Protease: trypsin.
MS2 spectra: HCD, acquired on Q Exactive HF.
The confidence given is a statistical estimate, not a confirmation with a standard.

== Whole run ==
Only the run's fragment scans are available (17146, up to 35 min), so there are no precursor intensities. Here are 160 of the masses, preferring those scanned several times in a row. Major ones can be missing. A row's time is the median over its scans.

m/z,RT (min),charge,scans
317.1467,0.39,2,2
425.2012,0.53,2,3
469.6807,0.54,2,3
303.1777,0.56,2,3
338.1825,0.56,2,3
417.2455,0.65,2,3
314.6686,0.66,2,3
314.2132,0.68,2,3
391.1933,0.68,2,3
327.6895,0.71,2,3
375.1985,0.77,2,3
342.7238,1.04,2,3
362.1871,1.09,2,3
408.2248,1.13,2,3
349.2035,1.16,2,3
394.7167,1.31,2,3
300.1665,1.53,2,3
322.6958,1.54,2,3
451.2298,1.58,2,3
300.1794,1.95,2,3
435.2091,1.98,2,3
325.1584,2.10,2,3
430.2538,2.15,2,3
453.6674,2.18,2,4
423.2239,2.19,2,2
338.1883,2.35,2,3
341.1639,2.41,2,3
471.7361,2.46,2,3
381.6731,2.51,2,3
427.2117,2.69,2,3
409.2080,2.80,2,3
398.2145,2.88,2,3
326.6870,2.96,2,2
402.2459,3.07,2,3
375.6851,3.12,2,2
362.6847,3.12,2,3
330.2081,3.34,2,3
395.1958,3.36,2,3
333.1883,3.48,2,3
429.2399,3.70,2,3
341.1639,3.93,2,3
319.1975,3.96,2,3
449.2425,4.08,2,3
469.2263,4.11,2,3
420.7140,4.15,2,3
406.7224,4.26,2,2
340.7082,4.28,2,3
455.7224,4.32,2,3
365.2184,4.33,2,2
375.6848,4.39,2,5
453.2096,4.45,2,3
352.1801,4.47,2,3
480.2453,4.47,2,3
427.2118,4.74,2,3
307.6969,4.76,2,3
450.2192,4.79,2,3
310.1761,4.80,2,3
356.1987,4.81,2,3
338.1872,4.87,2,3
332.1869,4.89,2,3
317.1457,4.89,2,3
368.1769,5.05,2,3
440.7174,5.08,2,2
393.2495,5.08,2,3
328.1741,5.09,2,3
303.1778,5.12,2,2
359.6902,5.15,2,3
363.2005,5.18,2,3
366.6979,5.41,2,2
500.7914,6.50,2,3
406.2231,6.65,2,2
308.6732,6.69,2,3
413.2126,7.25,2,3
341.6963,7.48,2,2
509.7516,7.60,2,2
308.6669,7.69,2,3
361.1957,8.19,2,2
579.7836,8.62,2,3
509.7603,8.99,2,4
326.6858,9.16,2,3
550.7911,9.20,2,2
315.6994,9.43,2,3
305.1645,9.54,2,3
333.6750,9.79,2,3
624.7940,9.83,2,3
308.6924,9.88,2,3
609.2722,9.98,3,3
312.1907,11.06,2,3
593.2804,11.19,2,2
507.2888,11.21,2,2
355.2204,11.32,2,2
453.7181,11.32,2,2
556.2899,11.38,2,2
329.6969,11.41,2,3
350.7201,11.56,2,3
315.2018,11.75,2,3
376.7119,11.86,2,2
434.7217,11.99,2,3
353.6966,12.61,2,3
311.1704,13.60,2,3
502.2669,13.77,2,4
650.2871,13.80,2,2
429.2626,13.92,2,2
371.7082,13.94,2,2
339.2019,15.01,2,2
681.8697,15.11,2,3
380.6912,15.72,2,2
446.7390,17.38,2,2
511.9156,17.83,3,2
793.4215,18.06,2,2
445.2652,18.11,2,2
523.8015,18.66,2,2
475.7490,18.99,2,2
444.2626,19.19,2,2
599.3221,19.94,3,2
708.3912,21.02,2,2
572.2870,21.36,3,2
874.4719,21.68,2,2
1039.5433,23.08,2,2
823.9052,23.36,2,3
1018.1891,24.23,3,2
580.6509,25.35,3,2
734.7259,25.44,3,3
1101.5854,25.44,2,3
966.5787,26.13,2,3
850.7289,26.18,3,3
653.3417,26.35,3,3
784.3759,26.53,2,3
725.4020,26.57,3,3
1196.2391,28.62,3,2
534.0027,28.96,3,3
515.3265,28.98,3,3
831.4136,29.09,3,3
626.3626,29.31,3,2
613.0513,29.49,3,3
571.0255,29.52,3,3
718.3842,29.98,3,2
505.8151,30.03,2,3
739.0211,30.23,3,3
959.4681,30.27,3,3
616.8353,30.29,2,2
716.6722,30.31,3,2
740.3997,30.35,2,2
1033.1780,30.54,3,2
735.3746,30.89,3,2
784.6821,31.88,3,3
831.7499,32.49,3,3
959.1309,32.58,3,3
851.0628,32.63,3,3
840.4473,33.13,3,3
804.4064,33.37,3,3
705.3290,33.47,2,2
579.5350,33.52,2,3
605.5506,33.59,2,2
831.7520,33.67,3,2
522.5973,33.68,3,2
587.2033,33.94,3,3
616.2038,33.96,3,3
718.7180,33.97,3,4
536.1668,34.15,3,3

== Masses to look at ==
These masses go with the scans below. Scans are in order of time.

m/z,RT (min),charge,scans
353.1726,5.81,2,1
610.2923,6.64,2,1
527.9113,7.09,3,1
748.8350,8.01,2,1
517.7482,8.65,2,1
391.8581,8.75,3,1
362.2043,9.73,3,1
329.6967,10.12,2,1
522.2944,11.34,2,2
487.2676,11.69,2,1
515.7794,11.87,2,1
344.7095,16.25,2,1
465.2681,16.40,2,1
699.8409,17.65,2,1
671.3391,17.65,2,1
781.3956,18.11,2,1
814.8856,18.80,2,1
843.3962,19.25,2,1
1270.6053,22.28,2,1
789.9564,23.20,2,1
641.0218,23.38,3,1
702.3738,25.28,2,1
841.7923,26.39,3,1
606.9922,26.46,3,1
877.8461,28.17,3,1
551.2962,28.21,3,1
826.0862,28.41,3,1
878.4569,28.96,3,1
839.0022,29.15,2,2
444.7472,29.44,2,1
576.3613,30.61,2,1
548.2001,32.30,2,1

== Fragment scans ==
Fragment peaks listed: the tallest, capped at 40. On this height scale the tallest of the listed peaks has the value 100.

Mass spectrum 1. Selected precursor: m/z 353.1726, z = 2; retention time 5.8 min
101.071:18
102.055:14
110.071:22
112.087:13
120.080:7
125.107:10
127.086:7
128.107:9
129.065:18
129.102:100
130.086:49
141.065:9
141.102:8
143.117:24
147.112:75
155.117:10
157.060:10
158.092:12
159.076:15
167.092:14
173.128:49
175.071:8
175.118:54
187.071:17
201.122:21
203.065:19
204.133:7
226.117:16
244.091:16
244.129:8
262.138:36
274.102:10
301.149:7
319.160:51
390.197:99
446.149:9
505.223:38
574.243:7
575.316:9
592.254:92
Peaks accounted for: y1 +K (147.112), y2 +D (262.138), y3 +G (319.160), y4 +A (390.197), y5 +D (505.223), y6 +S (592.254), b2 +LS (201.122), y1-H2O (129.102), y1-NH3 (130.086), y2-H2O (244.129), y3-H2O (301.149), y6-H2O (574.243), a2 (173.128), AG-CO internal (101.071), AG internal (129.065), DA-CO internal (159.076), SD-CO internal (175.071), DA internal (187.071), SD internal (203.065), DAG internal (244.091), SDA internal (274.102)
Proposed sequence: LSDAGDK - firm

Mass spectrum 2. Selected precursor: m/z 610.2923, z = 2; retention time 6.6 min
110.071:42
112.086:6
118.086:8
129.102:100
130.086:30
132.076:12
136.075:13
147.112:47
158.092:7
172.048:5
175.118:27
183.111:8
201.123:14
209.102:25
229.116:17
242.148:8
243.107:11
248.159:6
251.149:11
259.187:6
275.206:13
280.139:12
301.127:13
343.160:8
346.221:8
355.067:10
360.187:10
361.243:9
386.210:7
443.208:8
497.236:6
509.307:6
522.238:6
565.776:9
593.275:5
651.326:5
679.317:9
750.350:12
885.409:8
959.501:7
Peaks accounted for: no assignments
Proposed sequence: none found

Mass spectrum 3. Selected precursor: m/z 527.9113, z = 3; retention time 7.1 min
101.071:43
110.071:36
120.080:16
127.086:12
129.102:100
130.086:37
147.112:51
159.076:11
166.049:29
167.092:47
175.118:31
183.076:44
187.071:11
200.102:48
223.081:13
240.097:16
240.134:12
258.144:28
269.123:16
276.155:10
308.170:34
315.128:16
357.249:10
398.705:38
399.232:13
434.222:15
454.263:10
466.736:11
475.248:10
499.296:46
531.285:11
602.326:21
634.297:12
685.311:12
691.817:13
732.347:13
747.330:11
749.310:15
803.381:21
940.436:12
Peaks accounted for: y1 +K (147.112), y2 +E (276.155), y4 +AQ (475.248), y6 +EQ (732.347), y7 +A (803.381), y8 +H (940.436), y11 2+ +AQQ (634.297), y12 2+ +D (691.817), b2 +AQ (200.102), b3 +D (315.128), y1-H2O (129.102), y1-NH3 (130.086), y2-H2O (258.144), y13-NH3 2+ (747.330), b2-NH3 (183.076), Imm-Q (101.071), Imm-H (110.071)
Proposed sequence: AQDAQQHAEQAQEK - firm

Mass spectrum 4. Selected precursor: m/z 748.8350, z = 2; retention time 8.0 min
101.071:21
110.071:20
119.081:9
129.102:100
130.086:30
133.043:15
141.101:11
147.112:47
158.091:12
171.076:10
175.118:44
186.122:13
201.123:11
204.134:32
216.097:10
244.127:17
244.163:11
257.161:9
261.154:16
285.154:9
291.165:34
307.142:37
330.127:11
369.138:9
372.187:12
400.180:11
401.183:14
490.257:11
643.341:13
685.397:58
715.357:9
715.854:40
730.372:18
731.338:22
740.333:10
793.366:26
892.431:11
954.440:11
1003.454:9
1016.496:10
Peaks accounted for: y1 +K (147.112), y2 +N (261.154), y4 +TQ (490.257), y7 +TSD (793.366), y8 +V (892.431), b2 +QS (216.097), y1-H2O (129.102), y1-NH3 (130.086), y2-NH3 (244.127), y3-NH3 (372.187), y9-NH3 (1003.454), a1 (101.071), Imm-C(cam) (133.043)
Proposed sequence: QSTC(cam)QVTSDTQNK - firm

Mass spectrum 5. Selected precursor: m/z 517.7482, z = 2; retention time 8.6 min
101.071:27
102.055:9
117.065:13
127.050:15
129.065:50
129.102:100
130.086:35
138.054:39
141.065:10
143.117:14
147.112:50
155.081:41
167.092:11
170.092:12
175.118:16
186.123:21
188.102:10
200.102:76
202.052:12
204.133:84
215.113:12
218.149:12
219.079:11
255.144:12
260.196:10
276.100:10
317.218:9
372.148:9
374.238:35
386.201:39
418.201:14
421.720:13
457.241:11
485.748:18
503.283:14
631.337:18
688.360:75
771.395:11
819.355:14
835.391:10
Peaks accounted for: y1 +K (147.112), y2 +G (204.133), y3 +I (317.218), y4 +G (374.238), y5 +E (503.283), y7 +GA (631.337), y8 +G (688.360), y9 +M(ox) (835.391), y9 2+ (418.201), b2 +AG (129.065), b3 +A (200.102), y1-H2O (129.102), y1-NH3 (130.086), y2-H2O (186.123), y9-CH4SO (771.395), y9-CH4SO 2+ (386.201), a2 (101.071), p-CH4SO 2+ (485.748), AM(ox) internal (219.079), GAM(ox) internal (276.100), Imm-E (102.055)
Proposed sequence: AGAM(ox)GGAEGIGK - firm

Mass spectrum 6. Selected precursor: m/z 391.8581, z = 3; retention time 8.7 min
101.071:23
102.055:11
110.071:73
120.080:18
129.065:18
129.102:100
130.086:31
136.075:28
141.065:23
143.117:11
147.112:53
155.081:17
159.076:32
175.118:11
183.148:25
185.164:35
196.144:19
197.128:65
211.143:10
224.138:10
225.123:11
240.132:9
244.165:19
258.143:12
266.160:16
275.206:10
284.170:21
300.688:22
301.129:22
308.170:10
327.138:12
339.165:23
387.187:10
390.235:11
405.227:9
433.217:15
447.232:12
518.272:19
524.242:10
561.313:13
Peaks accounted for: y1 +K (147.112), y2 +H (284.170), y3 +Y (447.232), y4 +A (518.272), y1-H2O (129.102), y1-NH3 (130.086), y2-H2O (266.160), b2-H2O (224.138), b2-NH3 (225.123), b3-H2O (339.165), b5-H2O (524.242), a1 (101.071), Imm-H (110.071), Imm-Y (136.075)
Proposed sequence: QLDANNAYHK - good

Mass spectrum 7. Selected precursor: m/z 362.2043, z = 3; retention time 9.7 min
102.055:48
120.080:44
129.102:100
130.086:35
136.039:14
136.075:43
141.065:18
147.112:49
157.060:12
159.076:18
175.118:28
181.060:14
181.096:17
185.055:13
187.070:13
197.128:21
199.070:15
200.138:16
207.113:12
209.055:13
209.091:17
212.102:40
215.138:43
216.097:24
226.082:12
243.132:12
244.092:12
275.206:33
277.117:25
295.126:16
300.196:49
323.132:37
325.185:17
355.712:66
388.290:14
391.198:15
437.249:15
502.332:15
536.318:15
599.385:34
Peaks accounted for: y1 +K (147.112), y2 +K (275.206), y3 +I (388.290), y4 +N (502.332), y5 +P (599.385), y5 2+ (300.196), b2 +NE (244.092), y1-H2O (129.102), y1-NH3 (130.086), y6-H2O 2+ (355.712), b2-H2O (226.082), a2 (216.097), PNI internal (325.185), Imm-E (102.055)
Proposed sequence: NEIEPNIKK - firm

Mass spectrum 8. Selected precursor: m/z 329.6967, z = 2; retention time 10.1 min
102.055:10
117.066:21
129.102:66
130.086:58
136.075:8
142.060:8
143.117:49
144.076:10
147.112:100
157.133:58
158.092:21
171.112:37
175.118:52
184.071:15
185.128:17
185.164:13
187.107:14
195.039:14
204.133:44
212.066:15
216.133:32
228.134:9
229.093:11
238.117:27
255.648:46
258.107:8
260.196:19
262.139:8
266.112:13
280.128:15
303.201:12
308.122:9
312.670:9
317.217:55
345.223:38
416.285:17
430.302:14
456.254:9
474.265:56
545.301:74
Peaks accounted for: no assignments
Proposed sequence: unidentified

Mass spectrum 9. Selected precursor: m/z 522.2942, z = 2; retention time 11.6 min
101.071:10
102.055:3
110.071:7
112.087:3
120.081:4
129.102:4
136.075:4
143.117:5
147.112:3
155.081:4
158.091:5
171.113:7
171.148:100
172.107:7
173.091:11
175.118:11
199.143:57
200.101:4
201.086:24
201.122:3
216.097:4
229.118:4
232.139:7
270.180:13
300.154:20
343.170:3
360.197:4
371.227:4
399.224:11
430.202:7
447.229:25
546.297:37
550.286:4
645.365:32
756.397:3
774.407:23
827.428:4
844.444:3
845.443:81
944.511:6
Peaks accounted for: y1 +R (175.118), y2 +G (232.139), y3 +Q (360.197), y4 +S (447.229), y5 +V (546.297), y6 +V (645.365), y7 +E (774.407), y8 +A (845.443), y9 +V (944.511), b2 +VV (199.143), b3 +A (270.180), b4 +E (399.224), y1-NH3 (158.091), y3-NH3 (343.170), y4-NH3 (430.202), y7-H2O (756.397), y8-H2O (827.428), a2 (171.148), a4 (371.227), VA-CO internal (143.117), VA internal (171.113), AE-CO internal (173.091), AE internal (201.086), EV-CO internal (201.122), SQ internal (216.097), EV internal (229.118), VAE internal (300.154), Imm-Q (101.071), Imm-E (102.055), Imm-R-NH3 (112.087)
Proposed sequence: VVAEVVSQGR - firm

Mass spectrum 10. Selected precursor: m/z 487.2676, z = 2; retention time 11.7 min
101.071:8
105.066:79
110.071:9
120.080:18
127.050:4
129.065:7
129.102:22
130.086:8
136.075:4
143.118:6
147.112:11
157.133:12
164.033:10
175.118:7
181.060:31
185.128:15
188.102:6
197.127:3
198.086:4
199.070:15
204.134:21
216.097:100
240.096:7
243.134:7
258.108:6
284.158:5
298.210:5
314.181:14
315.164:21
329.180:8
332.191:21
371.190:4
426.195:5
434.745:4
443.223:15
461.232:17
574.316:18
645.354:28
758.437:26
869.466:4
Peaks accounted for: y1 +K (147.112), y2 +G (204.134), y3 +Q (332.191), y4 +E (461.232), y5 +I (574.316), y6 +A (645.354), y7 +L (758.437), b2 +SQ (216.097), b3 +L (329.180), y1-H2O (129.102), y1-NH3 (130.086), y3-H2O (314.181), y3-NH3 (315.164), y4-H2O (443.223), y8-NH3 (869.466), y8-H2O 2+ (434.745), b2-H2O (198.086), b2-NH3 (199.070), a2 (188.102), LA-CO internal (157.133), LA internal (185.128), EQ-H2O internal (240.096), IE internal (243.134), EQ internal (258.108), LAI internal (298.210), IEQ internal (371.190), Imm-Q (101.071)
Proposed sequence: SQLAIEQGK - firm

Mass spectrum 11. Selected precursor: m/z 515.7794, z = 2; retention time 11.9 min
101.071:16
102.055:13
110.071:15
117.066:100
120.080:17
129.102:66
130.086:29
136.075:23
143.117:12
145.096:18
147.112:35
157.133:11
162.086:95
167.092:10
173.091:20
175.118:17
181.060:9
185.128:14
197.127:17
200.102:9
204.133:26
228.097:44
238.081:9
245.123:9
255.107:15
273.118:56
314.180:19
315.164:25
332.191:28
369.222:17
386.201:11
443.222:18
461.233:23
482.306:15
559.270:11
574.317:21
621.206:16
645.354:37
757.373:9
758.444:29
Relative to scan 10, this peptide measures about 57.02 Da heavier. Shared peaks include scan 10's y1, y2, y3, y4, y5, y6 and y7. Moved by the same mass: that scan's b2 to 273.118, b3 to 386.201.
Peaks accounted for: y1 +K (147.112), y2 +G (204.133), y3 +Q (332.191), y4 +E (461.233), y5 +I (574.317), y6 +A (645.354), y7 +L (758.444), b2 +(cam)-SQ (273.118), b3 +L (386.201), y1-H2O (129.102), y1-NH3 (130.086), y3-H2O (314.180), y3-NH3 (315.164), y4-H2O (443.222), b2-H2O (255.107), a1 (117.066), a2 (245.123), LA-CO internal (157.133), LA internal (185.128), Imm-Q (101.071), Imm-E (102.055)
Proposed sequence: (cam)-SQLAIEQGK - fair

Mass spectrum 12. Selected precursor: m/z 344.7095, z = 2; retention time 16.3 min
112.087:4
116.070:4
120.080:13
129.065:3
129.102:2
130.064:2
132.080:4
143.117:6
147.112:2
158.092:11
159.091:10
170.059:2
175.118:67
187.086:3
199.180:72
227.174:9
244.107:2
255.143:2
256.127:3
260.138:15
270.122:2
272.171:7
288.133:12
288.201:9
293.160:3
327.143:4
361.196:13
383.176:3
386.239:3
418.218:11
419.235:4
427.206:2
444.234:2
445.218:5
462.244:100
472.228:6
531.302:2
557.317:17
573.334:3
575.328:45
Peaks accounted for: no assignments
Proposed sequence: no reliable match

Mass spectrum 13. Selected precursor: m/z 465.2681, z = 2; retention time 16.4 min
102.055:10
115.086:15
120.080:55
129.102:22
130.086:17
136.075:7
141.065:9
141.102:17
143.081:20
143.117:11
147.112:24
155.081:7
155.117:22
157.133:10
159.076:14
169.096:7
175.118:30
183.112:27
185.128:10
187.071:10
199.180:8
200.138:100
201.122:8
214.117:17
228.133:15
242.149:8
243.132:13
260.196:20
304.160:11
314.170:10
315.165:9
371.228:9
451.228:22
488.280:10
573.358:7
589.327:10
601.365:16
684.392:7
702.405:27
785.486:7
Peaks accounted for: y1 +K (147.112), y2 +L (260.196), y5 +ALE (573.358), y6 +E (702.405), b2 +NI (228.133), y1-H2O (129.102), y1-NH3 (130.086), y3-H2O (371.228), y6-H2O (684.392), a2 (200.138), IEA internal (314.170), Imm-E (102.055)
Proposed sequence: NIEALELK - good

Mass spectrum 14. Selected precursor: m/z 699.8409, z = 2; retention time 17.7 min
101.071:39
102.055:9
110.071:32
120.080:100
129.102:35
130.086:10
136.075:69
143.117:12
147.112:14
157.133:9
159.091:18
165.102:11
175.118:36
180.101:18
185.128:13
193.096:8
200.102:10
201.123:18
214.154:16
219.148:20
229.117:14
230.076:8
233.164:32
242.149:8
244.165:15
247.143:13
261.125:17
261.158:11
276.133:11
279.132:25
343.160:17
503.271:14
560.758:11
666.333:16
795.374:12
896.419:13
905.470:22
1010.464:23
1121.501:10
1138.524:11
Peaks accounted for: y1 +R (175.118), y5 (666.333), y6 +E (795.374), y8 +NT (1010.464), y9 +Q (1138.524), b2 +IF (261.158), b7 (896.419), y9-NH3 (1121.501), y9-H2O 2+ (560.758), a2 (233.164), FQ internal (276.133), Imm-Q (101.071), Imm-E (102.055), Imm-F (120.080), Imm-Y (136.075), Imm-W (159.091)
Proposed sequence: IFQNTEYAAWR - firm

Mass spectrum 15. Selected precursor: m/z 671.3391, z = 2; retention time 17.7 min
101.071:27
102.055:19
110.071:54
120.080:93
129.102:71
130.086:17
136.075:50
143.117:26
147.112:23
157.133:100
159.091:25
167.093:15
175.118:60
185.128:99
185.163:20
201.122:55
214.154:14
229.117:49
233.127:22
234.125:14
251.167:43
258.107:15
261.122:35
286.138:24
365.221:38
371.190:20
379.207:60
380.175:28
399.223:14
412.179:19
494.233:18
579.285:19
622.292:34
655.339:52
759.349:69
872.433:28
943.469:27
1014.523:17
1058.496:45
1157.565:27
Peaks accounted for: y1 +R (175.118), y9 (872.433), y10 +A (943.469), y11 +D (1058.496), y12 +V (1157.565), y12 2+ (579.285), b2 +IA (185.128), b4 +VD (399.223), a2 (157.133), Imm-Q (101.071)
Proposed sequence: IAVDAGAPASDQAR - good

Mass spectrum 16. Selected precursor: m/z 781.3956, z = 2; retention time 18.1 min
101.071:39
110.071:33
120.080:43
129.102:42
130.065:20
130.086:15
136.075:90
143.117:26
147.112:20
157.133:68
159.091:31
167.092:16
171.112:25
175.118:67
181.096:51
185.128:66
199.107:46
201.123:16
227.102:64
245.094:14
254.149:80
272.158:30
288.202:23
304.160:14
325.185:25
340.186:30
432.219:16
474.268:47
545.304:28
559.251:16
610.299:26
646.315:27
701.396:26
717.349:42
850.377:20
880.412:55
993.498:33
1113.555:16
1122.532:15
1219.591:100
Peaks accounted for: y1 +R (175.118), y2 +L (288.202), y4 +GE (474.268), y6 +GD (646.315), y7 +A (717.349), y8 +Y (880.412), y9 +L (993.498), y10 +E (1122.532), y11 +P (1219.591), y11 2+ (610.299), b2 +AL (185.128), b3 +S (272.158), b3-H2O (254.149), b4-H2O (325.185), a2 (157.133), PE-CO internal (199.107), LS internal (201.123), PE internal (227.102), PEL internal (340.186), Imm-Y (136.075)
Proposed sequence: ALSAPELYAGDGELR - firm

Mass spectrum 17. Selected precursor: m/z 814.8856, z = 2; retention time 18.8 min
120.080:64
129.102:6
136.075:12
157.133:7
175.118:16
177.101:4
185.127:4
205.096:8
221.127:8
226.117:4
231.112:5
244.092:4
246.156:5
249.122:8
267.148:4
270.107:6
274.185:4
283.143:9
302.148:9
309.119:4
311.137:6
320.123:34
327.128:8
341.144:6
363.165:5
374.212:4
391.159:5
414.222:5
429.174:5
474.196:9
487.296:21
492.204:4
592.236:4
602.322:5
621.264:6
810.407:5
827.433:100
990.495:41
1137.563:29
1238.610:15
Peaks accounted for: y1 +R (175.118), y2 +A (246.156), y3 +Q (374.212), y4 +L (487.296), y5 +D (602.322), y7 +PQ (827.433), y7 2+ (414.222), y8 +Y (990.495), y9 +F (1137.563), y10 +T (1238.610), b2 +FG (205.096), b3 +D (320.123), b4 +A (391.159), b5 +T (492.204), y7-NH3 (810.407), b5-H2O (474.196), b6-H2O (621.264), a2 (177.101), a4 (363.165), TF-CO internal (221.127), PQ internal (226.117), TF-H2O internal (231.112), QD internal (244.092), TF internal (249.122), FY-CO internal (283.143), FY internal (311.137), PQD internal (341.144), Imm-F (120.080), Imm-Y (136.075)
Proposed sequence: FGDATFYPQDLQAR - firm

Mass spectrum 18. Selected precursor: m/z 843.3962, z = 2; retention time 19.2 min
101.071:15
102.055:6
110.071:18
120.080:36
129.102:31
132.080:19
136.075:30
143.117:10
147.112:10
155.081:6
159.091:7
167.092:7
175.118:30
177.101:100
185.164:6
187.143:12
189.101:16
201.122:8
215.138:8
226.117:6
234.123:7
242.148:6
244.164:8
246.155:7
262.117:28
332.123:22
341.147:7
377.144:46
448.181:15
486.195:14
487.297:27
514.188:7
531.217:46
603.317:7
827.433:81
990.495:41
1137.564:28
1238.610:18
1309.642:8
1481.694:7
Relative to scan 17, this peptide measures about 57.02 Da heavier. The peaks in common include scan 17's y1, y2, y4, y7, y8, y9 and y10. Shifted by that mass: that scan's b2 to 262.117, b3 to 377.144, b4 to 448.181.
Peaks accounted for: y1 +R (175.118), y2 +A (246.155), y4 +LQ (487.297), y7 +PQD (827.433), y8 +Y (990.495), y9 +F (1137.564), y10 +T (1238.610), y11 +A (1309.642), y13 +GD (1481.694), b2 +(cam)-FG (262.117), b3 +D (377.144), b4 +A (448.181), b5-H2O (531.217), a1 (177.101), a2 (234.123), PQ internal (226.117), LQ internal (242.148), PQD internal (341.147), Imm-Q (101.071), Imm-F (120.080), Imm-Y (136.075)
Proposed sequence: (cam)-FGDATFYPQDLQAR - good

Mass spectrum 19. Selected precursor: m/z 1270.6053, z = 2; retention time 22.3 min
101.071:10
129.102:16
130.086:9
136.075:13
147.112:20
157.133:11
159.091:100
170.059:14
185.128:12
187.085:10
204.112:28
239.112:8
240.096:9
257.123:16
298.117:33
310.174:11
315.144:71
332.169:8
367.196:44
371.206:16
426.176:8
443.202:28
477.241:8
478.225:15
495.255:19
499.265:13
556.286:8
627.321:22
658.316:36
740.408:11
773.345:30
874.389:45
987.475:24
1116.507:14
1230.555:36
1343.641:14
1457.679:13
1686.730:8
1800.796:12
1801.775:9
Peaks accounted for: y1 +K (147.112), y2 +Y (310.174), y3 +G (367.196), y4 +Q (495.255), y5 +Y (658.316), y6 +D (773.345), y7 +T (874.389), y8 +L (987.475), y9 +E (1116.507), y10 +N (1230.555), y11 +I (1343.641), y12 +N (1457.679), y15 +NDN (1800.796), b2 +AI (185.128), b3 +W (371.206), b4 +Q (499.265), b5 +Q (627.321), b6 +L (740.408), y1-H2O (129.102), y1-NH3 (130.086), y4-H2O (477.241), y4-NH3 (478.225), a2 (157.133), QQ internal (257.123), WQ internal (315.144), WQQ internal (443.202), IWQQ internal (556.286), Imm-Q (101.071), Imm-Y (136.075), Imm-W (159.091)
Proposed sequence: AIWQQLNDNNINELTDYQGYK - firm

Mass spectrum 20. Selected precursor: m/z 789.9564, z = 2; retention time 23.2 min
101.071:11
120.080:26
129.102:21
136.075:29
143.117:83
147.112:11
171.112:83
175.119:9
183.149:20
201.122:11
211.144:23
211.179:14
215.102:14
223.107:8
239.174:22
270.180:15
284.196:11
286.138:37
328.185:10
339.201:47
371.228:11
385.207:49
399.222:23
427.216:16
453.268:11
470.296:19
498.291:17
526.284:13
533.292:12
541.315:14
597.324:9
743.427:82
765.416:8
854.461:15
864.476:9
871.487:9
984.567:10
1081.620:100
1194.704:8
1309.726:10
Peaks accounted for: y1 +K (147.112), y5 (533.292), y7 +PL (743.427), y8 +Q (871.487), y9 +L (984.567), y10 +P (1081.620), y10 2+ (541.315), y11 +L (1194.704), y12 +D (1309.726), b2 +GI (171.112), b3 +V (270.180), b4 +D (385.207), b5 +L (498.291), y1-H2O (129.102), y2-NH3 (201.122), y8-NH3 (854.461), a2 (143.117), a5 (470.296), LP-CO internal (183.149), LP internal (211.144), VD internal (215.102), DVA internal (286.138), IVD internal (328.185), PLQ internal (339.201), PLTD internal (427.216), PLTDV internal (526.284), PLTDVA internal (597.324), Imm-Q (101.071)
Proposed sequence: GIVDLPLQPLTDVAK - firm

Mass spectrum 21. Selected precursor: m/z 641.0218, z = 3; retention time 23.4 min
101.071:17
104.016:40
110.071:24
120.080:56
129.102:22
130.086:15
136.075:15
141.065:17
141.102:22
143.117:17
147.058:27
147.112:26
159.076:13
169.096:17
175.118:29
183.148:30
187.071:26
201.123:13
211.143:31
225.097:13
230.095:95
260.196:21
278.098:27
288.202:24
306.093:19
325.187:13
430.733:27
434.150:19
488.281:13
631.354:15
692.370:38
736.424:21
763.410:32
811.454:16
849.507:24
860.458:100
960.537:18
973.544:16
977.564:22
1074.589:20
Peaks accounted for: y1 +R (175.118), y2 +L (288.202), y4 +AE (488.281), y6 +GF (692.370), y7 +A (763.410), y8 +P (860.458), y8 2+ (430.733), y9 +L (973.544), y10 +T (1074.589), y15 2+ (811.454), b2 +AD (187.071), a2 (159.076), PA-CO internal (141.102), PA internal (169.096), LP-CO internal (183.148), LS internal (201.123), LP internal (211.143), SH internal (225.097), Imm-H (110.071), Imm-F (120.080)
Proposed sequence: ADLPLLSHTLPAGFAELR - firm

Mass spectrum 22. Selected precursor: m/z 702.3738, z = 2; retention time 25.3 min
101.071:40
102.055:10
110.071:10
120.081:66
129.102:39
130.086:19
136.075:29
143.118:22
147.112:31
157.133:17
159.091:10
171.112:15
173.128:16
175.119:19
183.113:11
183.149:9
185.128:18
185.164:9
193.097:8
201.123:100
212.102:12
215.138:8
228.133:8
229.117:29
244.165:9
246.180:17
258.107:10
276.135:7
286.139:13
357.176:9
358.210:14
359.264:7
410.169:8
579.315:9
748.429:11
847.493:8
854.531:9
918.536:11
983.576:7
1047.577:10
Peaks accounted for: y1 +K (147.112), y2 +V (246.180), y3 +I (359.264), y6 +M(ox)EL (748.429), y7 +V (847.493), y8 +A (918.536), y9 +E (1047.577), b2 +DL (229.117), b3 +Q (357.176), y1-H2O (129.102), y1-NH3 (130.086), y8-CH4SO (854.531), y9-CH4SO (983.576), y10-H2O 2+ (579.315), a2 (201.123), Imm-Q (101.071), Imm-E (102.055)
Proposed sequence: DLQEAVM(ox)ELIVK - firm

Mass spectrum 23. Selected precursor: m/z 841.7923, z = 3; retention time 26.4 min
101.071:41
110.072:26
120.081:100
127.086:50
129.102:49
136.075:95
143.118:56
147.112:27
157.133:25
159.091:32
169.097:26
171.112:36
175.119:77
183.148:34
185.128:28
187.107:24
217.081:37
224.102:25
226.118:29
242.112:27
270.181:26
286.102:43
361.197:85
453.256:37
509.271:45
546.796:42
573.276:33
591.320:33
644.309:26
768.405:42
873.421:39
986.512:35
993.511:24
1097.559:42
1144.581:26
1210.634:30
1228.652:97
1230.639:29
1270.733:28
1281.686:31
Peaks accounted for: y1 +R (175.119), y2 +W (361.197), y4 +PD (573.276), y5 +A (644.309), y7 +TQ (873.421), y8 +I (986.512), y10 +SA (1144.581), b8 (768.405), b11-H2O (993.511), VAV internal (270.181), Imm-Q (101.071), Imm-W (159.091)
Proposed sequence: VPAVLAC(cam)GVGSVAVVSAITQAPDWR - good

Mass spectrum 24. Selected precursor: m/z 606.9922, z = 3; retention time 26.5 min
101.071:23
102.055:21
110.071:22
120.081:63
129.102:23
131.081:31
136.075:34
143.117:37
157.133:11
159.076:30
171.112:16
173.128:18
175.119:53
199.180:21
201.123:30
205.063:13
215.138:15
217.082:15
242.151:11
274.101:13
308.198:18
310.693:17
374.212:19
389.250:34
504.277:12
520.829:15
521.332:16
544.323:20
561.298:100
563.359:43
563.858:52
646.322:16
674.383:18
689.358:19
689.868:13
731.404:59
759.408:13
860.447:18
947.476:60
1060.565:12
Peaks accounted for: y1 +R (175.119), y3 +TL (389.250), y4 +D (504.277), y5 +G (561.298), y6 +I (674.383), y7 +G (731.404), y8 +E (860.447), y9 +S (947.476), y10 +L (1060.565), y13 2+ +GM(ox)L (689.358), b2 +SA (159.076), b7 (646.322), b8 +L (759.408), a2 (131.081), IG-CO internal (143.117), IG internal (171.112), LS-CO internal (173.128), LS internal (201.123), GM(ox) internal (205.063), TL internal (215.138), SE internal (217.082), AIG internal (242.151), SEG internal (274.101), M(ox)LL internal (374.212), Imm-E (102.055)
Proposed sequence: SAIGLGM(ox)LLSEGIGDTLR - firm

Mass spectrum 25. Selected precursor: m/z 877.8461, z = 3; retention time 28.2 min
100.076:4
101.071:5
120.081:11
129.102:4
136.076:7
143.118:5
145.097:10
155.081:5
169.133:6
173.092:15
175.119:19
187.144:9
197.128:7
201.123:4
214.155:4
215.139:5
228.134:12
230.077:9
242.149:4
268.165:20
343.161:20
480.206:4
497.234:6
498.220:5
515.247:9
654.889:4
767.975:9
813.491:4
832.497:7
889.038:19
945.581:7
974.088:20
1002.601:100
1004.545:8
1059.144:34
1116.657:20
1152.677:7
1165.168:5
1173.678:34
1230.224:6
Peaks accounted for: y1 +R (175.119), y7 (813.491), y10 +PLE (1152.677), y11 2+ +R (654.889), y13 2+ +LI (767.975), y14 2+ +E (832.497), y15 2+ +L (889.038), y16 2+ +I (945.581), y17 2+ +G (974.088), y18 2+ +G (1002.601), y19 2+ +I (1059.144), y20 2+ +D (1116.657), y21 2+ +N (1173.678), y22 2+ +I (1230.224), b2 +AT (173.092), b5 +IND (515.247), y21-NH3 2+ (1165.168), b2-H2O (155.081), b3-H2O (268.165), b5-H2O (497.234), b5-NH3 (498.220), a2 (145.097), TI-CO internal (187.144), TI-H2O internal (197.128), TI internal (215.139), IN internal (228.134), ND internal (230.077), IND internal (343.161), Imm-Q (101.071)
Proposed sequence: ATINDIGGILELIRPLEQQGILVR - firm

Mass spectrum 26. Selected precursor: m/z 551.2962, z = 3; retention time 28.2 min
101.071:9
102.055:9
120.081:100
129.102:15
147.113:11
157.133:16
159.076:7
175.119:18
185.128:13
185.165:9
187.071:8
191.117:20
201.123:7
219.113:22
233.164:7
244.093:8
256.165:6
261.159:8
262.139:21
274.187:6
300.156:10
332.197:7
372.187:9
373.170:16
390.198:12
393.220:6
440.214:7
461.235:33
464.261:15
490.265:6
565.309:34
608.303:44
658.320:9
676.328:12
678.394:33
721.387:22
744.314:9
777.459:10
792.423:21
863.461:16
Peaks accounted for: y1 +K (147.113), y2 +D (262.139), y3 +Q (390.198), y4 +A (461.235), y5 +F (608.303), y6 +L (721.387), y7 +A (792.423), y8 +A (863.461), b2 +FA (219.113), b5 +SAL (490.265), b7 +GE (676.328), y1-H2O (129.102), y3-H2O (372.187), y3-NH3 (373.170), b7-H2O (658.320), a2 (191.117), AL-CO internal (157.133), AS internal (159.076), AL internal (185.128), GE internal (187.071), LF-CO internal (233.164), QD internal (244.093), IAA internal (256.165), LF internal (261.159), LGE internal (300.156), ALF internal (332.197), Imm-Q (101.071), Imm-E (102.055), Imm-F (120.081)
Proposed sequence: FASALGEIAALFAQDK - good

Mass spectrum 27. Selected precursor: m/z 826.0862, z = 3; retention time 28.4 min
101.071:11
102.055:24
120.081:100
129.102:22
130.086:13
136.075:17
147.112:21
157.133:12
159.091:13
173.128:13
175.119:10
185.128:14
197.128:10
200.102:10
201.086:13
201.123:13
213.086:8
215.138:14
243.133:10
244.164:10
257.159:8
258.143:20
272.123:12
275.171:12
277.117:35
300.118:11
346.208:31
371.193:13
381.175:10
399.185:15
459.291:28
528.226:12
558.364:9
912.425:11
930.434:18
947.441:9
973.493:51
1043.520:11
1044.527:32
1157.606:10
Peaks accounted for: y1 +K (147.112), y2 +Q (275.171), y3 +A (346.208), y4 +L (459.291), y5 +V (558.364), y9 (973.493), y10 +A (1044.527), y11 +L (1157.606), b9 (930.434), b10 +I (1043.520), y1-H2O (129.102), y1-NH3 (130.086), y2-H2O (257.159), y2-NH3 (258.143), b2-H2O (213.086), b3-H2O (300.118), b4-H2O (399.185), b5-H2O (528.226), b9-H2O (912.425), a1 (102.055), IA-CO internal (157.133), IA internal (185.128), AQ internal (200.102), AE internal (201.086), EI-CO internal (215.138), EI internal (243.133), AEA internal (272.123), FE internal (277.117), ELAG internal (371.193), Imm-Q (101.071), Imm-F (120.081)
Proposed sequence: ETSVEIAEAIFELAGNDEVLAQK - good

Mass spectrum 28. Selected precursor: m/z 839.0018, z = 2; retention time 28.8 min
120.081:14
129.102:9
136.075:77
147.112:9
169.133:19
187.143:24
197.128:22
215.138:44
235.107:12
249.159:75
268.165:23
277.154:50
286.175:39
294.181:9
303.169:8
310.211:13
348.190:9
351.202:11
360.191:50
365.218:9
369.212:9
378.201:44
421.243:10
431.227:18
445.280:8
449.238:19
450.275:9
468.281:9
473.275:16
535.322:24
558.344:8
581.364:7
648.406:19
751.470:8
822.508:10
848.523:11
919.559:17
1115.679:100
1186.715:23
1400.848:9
Peaks accounted for: y1 +K (147.112), y2 +F (294.181), y3 +A (365.218), y5 +GL (535.322), y6 +L (648.406), y8 +TV (848.523), y9 +A (919.559), y11 +PV (1115.679), y11 2+ (558.344), y12 +A (1186.715), y14 +TL (1400.848), b2 +YI (277.154), b3 +T (378.201), y1-H2O (129.102), y3-NH3 (348.190), b3-H2O (360.191), b4-H2O (473.275), a2 (249.159), PV-CO internal (169.133), IT-CO internal (187.143), PV internal (197.128), IT internal (215.138), APV internal (268.165), TLA internal (286.175), PVAT internal (369.212), PVATV internal (468.281), PVATVL internal (581.364), Imm-F (120.081), Imm-Y (136.075)
Proposed sequence: YITLAPVATVLGLAFK - firm

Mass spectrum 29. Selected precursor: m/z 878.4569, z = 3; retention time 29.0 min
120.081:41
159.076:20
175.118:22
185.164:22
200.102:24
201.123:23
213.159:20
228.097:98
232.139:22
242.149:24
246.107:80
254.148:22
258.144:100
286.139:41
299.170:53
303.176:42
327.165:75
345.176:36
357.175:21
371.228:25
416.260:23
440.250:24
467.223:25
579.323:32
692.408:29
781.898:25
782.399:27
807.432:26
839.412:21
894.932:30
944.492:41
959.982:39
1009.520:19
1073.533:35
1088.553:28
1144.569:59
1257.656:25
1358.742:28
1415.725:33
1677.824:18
Peaks accounted for: y1 +R (175.118), y2 +G (232.139), y3 +A (303.176), y4 +I (416.260), y5 +Y (579.323), y6 +I (692.408), y7 +D (807.432), y8 +H (944.492), y9 +E (1073.533), y10 +A (1144.569), y11 +L (1257.656), y13 +GT (1415.725), y14 2+ +F (781.898), y15 +D (1677.824), y15 2+ (839.412), y17 2+ +LQ (959.982), y18 2+ +V (1009.520), y20 2+ +SA (1088.553), b3 +SGT (246.107), b4 +V (345.176), y16-NH3 2+ (894.932), b3-H2O (228.097), b4-H2O (327.165), b5-H2O (440.250), GT internal (159.076), VL-CO internal (185.164), TV internal (201.123), VL internal (213.159), LQ internal (242.149), GTV internal (258.144), LQD internal (357.175), GTVL internal (371.228), Imm-F (120.081), y14 2+ isotope (782.399)
Proposed sequence: SGTVLSAVLQDFGTLAEHDIYIAGR - firm

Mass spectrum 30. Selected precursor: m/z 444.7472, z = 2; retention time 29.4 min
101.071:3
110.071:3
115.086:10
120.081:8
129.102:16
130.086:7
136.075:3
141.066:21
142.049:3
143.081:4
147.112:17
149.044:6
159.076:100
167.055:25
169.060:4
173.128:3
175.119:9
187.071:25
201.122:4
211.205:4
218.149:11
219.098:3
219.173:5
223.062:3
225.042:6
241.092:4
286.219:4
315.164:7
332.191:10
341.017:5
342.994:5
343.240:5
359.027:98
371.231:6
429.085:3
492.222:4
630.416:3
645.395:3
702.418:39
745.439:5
Peaks accounted for: no assignments
Proposed sequence: no peptide assigned

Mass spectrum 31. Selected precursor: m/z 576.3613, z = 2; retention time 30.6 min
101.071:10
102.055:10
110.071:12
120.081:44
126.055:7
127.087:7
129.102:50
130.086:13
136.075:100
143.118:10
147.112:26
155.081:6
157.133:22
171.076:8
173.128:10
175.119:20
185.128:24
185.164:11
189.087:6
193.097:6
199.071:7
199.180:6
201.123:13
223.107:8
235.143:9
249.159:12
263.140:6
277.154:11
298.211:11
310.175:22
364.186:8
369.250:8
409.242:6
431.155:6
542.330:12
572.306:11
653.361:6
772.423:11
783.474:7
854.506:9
Peaks accounted for: y1 +K (147.112), y6 (542.330), y8 +LQ (783.474), y9 +A (854.506), b2 +AL (185.128), b3 +L (298.211), b4 +A (369.250), y1-H2O (129.102), y1-NH3 (130.086), y7-NH3 (653.361), a2 (157.133), Imm-Q (101.071)
Proposed sequence: ALLALQGPAAVK - good

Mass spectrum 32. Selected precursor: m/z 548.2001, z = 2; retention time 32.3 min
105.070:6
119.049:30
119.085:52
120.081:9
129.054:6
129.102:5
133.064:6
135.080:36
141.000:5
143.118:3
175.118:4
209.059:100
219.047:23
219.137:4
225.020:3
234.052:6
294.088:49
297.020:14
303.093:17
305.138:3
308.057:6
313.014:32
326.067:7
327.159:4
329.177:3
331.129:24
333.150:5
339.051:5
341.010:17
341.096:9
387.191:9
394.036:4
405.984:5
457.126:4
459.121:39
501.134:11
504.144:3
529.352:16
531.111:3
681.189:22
Peaks accounted for: no assignments
Proposed sequence: no reliable match

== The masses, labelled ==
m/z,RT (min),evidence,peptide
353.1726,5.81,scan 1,LSDAGDK
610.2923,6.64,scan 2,not assigned
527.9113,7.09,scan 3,AQDAQQHAEQAQEK
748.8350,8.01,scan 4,QSTC(cam)QVTSDTQNK
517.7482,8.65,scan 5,AGAM(ox)GGAEGIGK
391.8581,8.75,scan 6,QLDANNAYHK
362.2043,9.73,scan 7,NEIEPNIKK
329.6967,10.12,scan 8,not assigned
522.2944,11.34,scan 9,VVAEVVSQGR
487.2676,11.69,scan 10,SQLAIEQGK
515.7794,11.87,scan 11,(cam)-SQLAIEQGK (uncertain)
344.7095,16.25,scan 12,not assigned
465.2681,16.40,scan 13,NIEALELK
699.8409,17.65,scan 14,IFQNTEYAAWR
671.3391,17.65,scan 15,IAVDAGAPASDQAR
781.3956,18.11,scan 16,ALSAPELYAGDGELR
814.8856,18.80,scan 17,FGDATFYPQDLQAR
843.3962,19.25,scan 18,(cam)-FGDATFYPQDLQAR
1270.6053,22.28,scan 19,AIWQQLNDNNINELTDYQGYK
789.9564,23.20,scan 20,GIVDLPLQPLTDVAK
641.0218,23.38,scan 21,ADLPLLSHTLPAGFAELR
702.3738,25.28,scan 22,DLQEAVM(ox)ELIVK
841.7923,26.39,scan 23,VPAVLAC(cam)GVGSVAVVSAITQAPDWR
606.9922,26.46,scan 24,SAIGLGM(ox)LLSEGIGDTLR
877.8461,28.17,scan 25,ATINDIGGILELIRPLEQQGILVR
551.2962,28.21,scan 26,FASALGEIAALFAQDK
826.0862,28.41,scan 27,ETSVEIAEAIFELAGNDEVLAQK
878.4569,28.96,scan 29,SGTVLSAVLQDFGTLAEHDIYIAGR
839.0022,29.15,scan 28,YITLAPVATVLGLAFK
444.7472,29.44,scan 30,not assigned
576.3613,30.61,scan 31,ALLALQGPAAVK
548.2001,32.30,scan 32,not assigned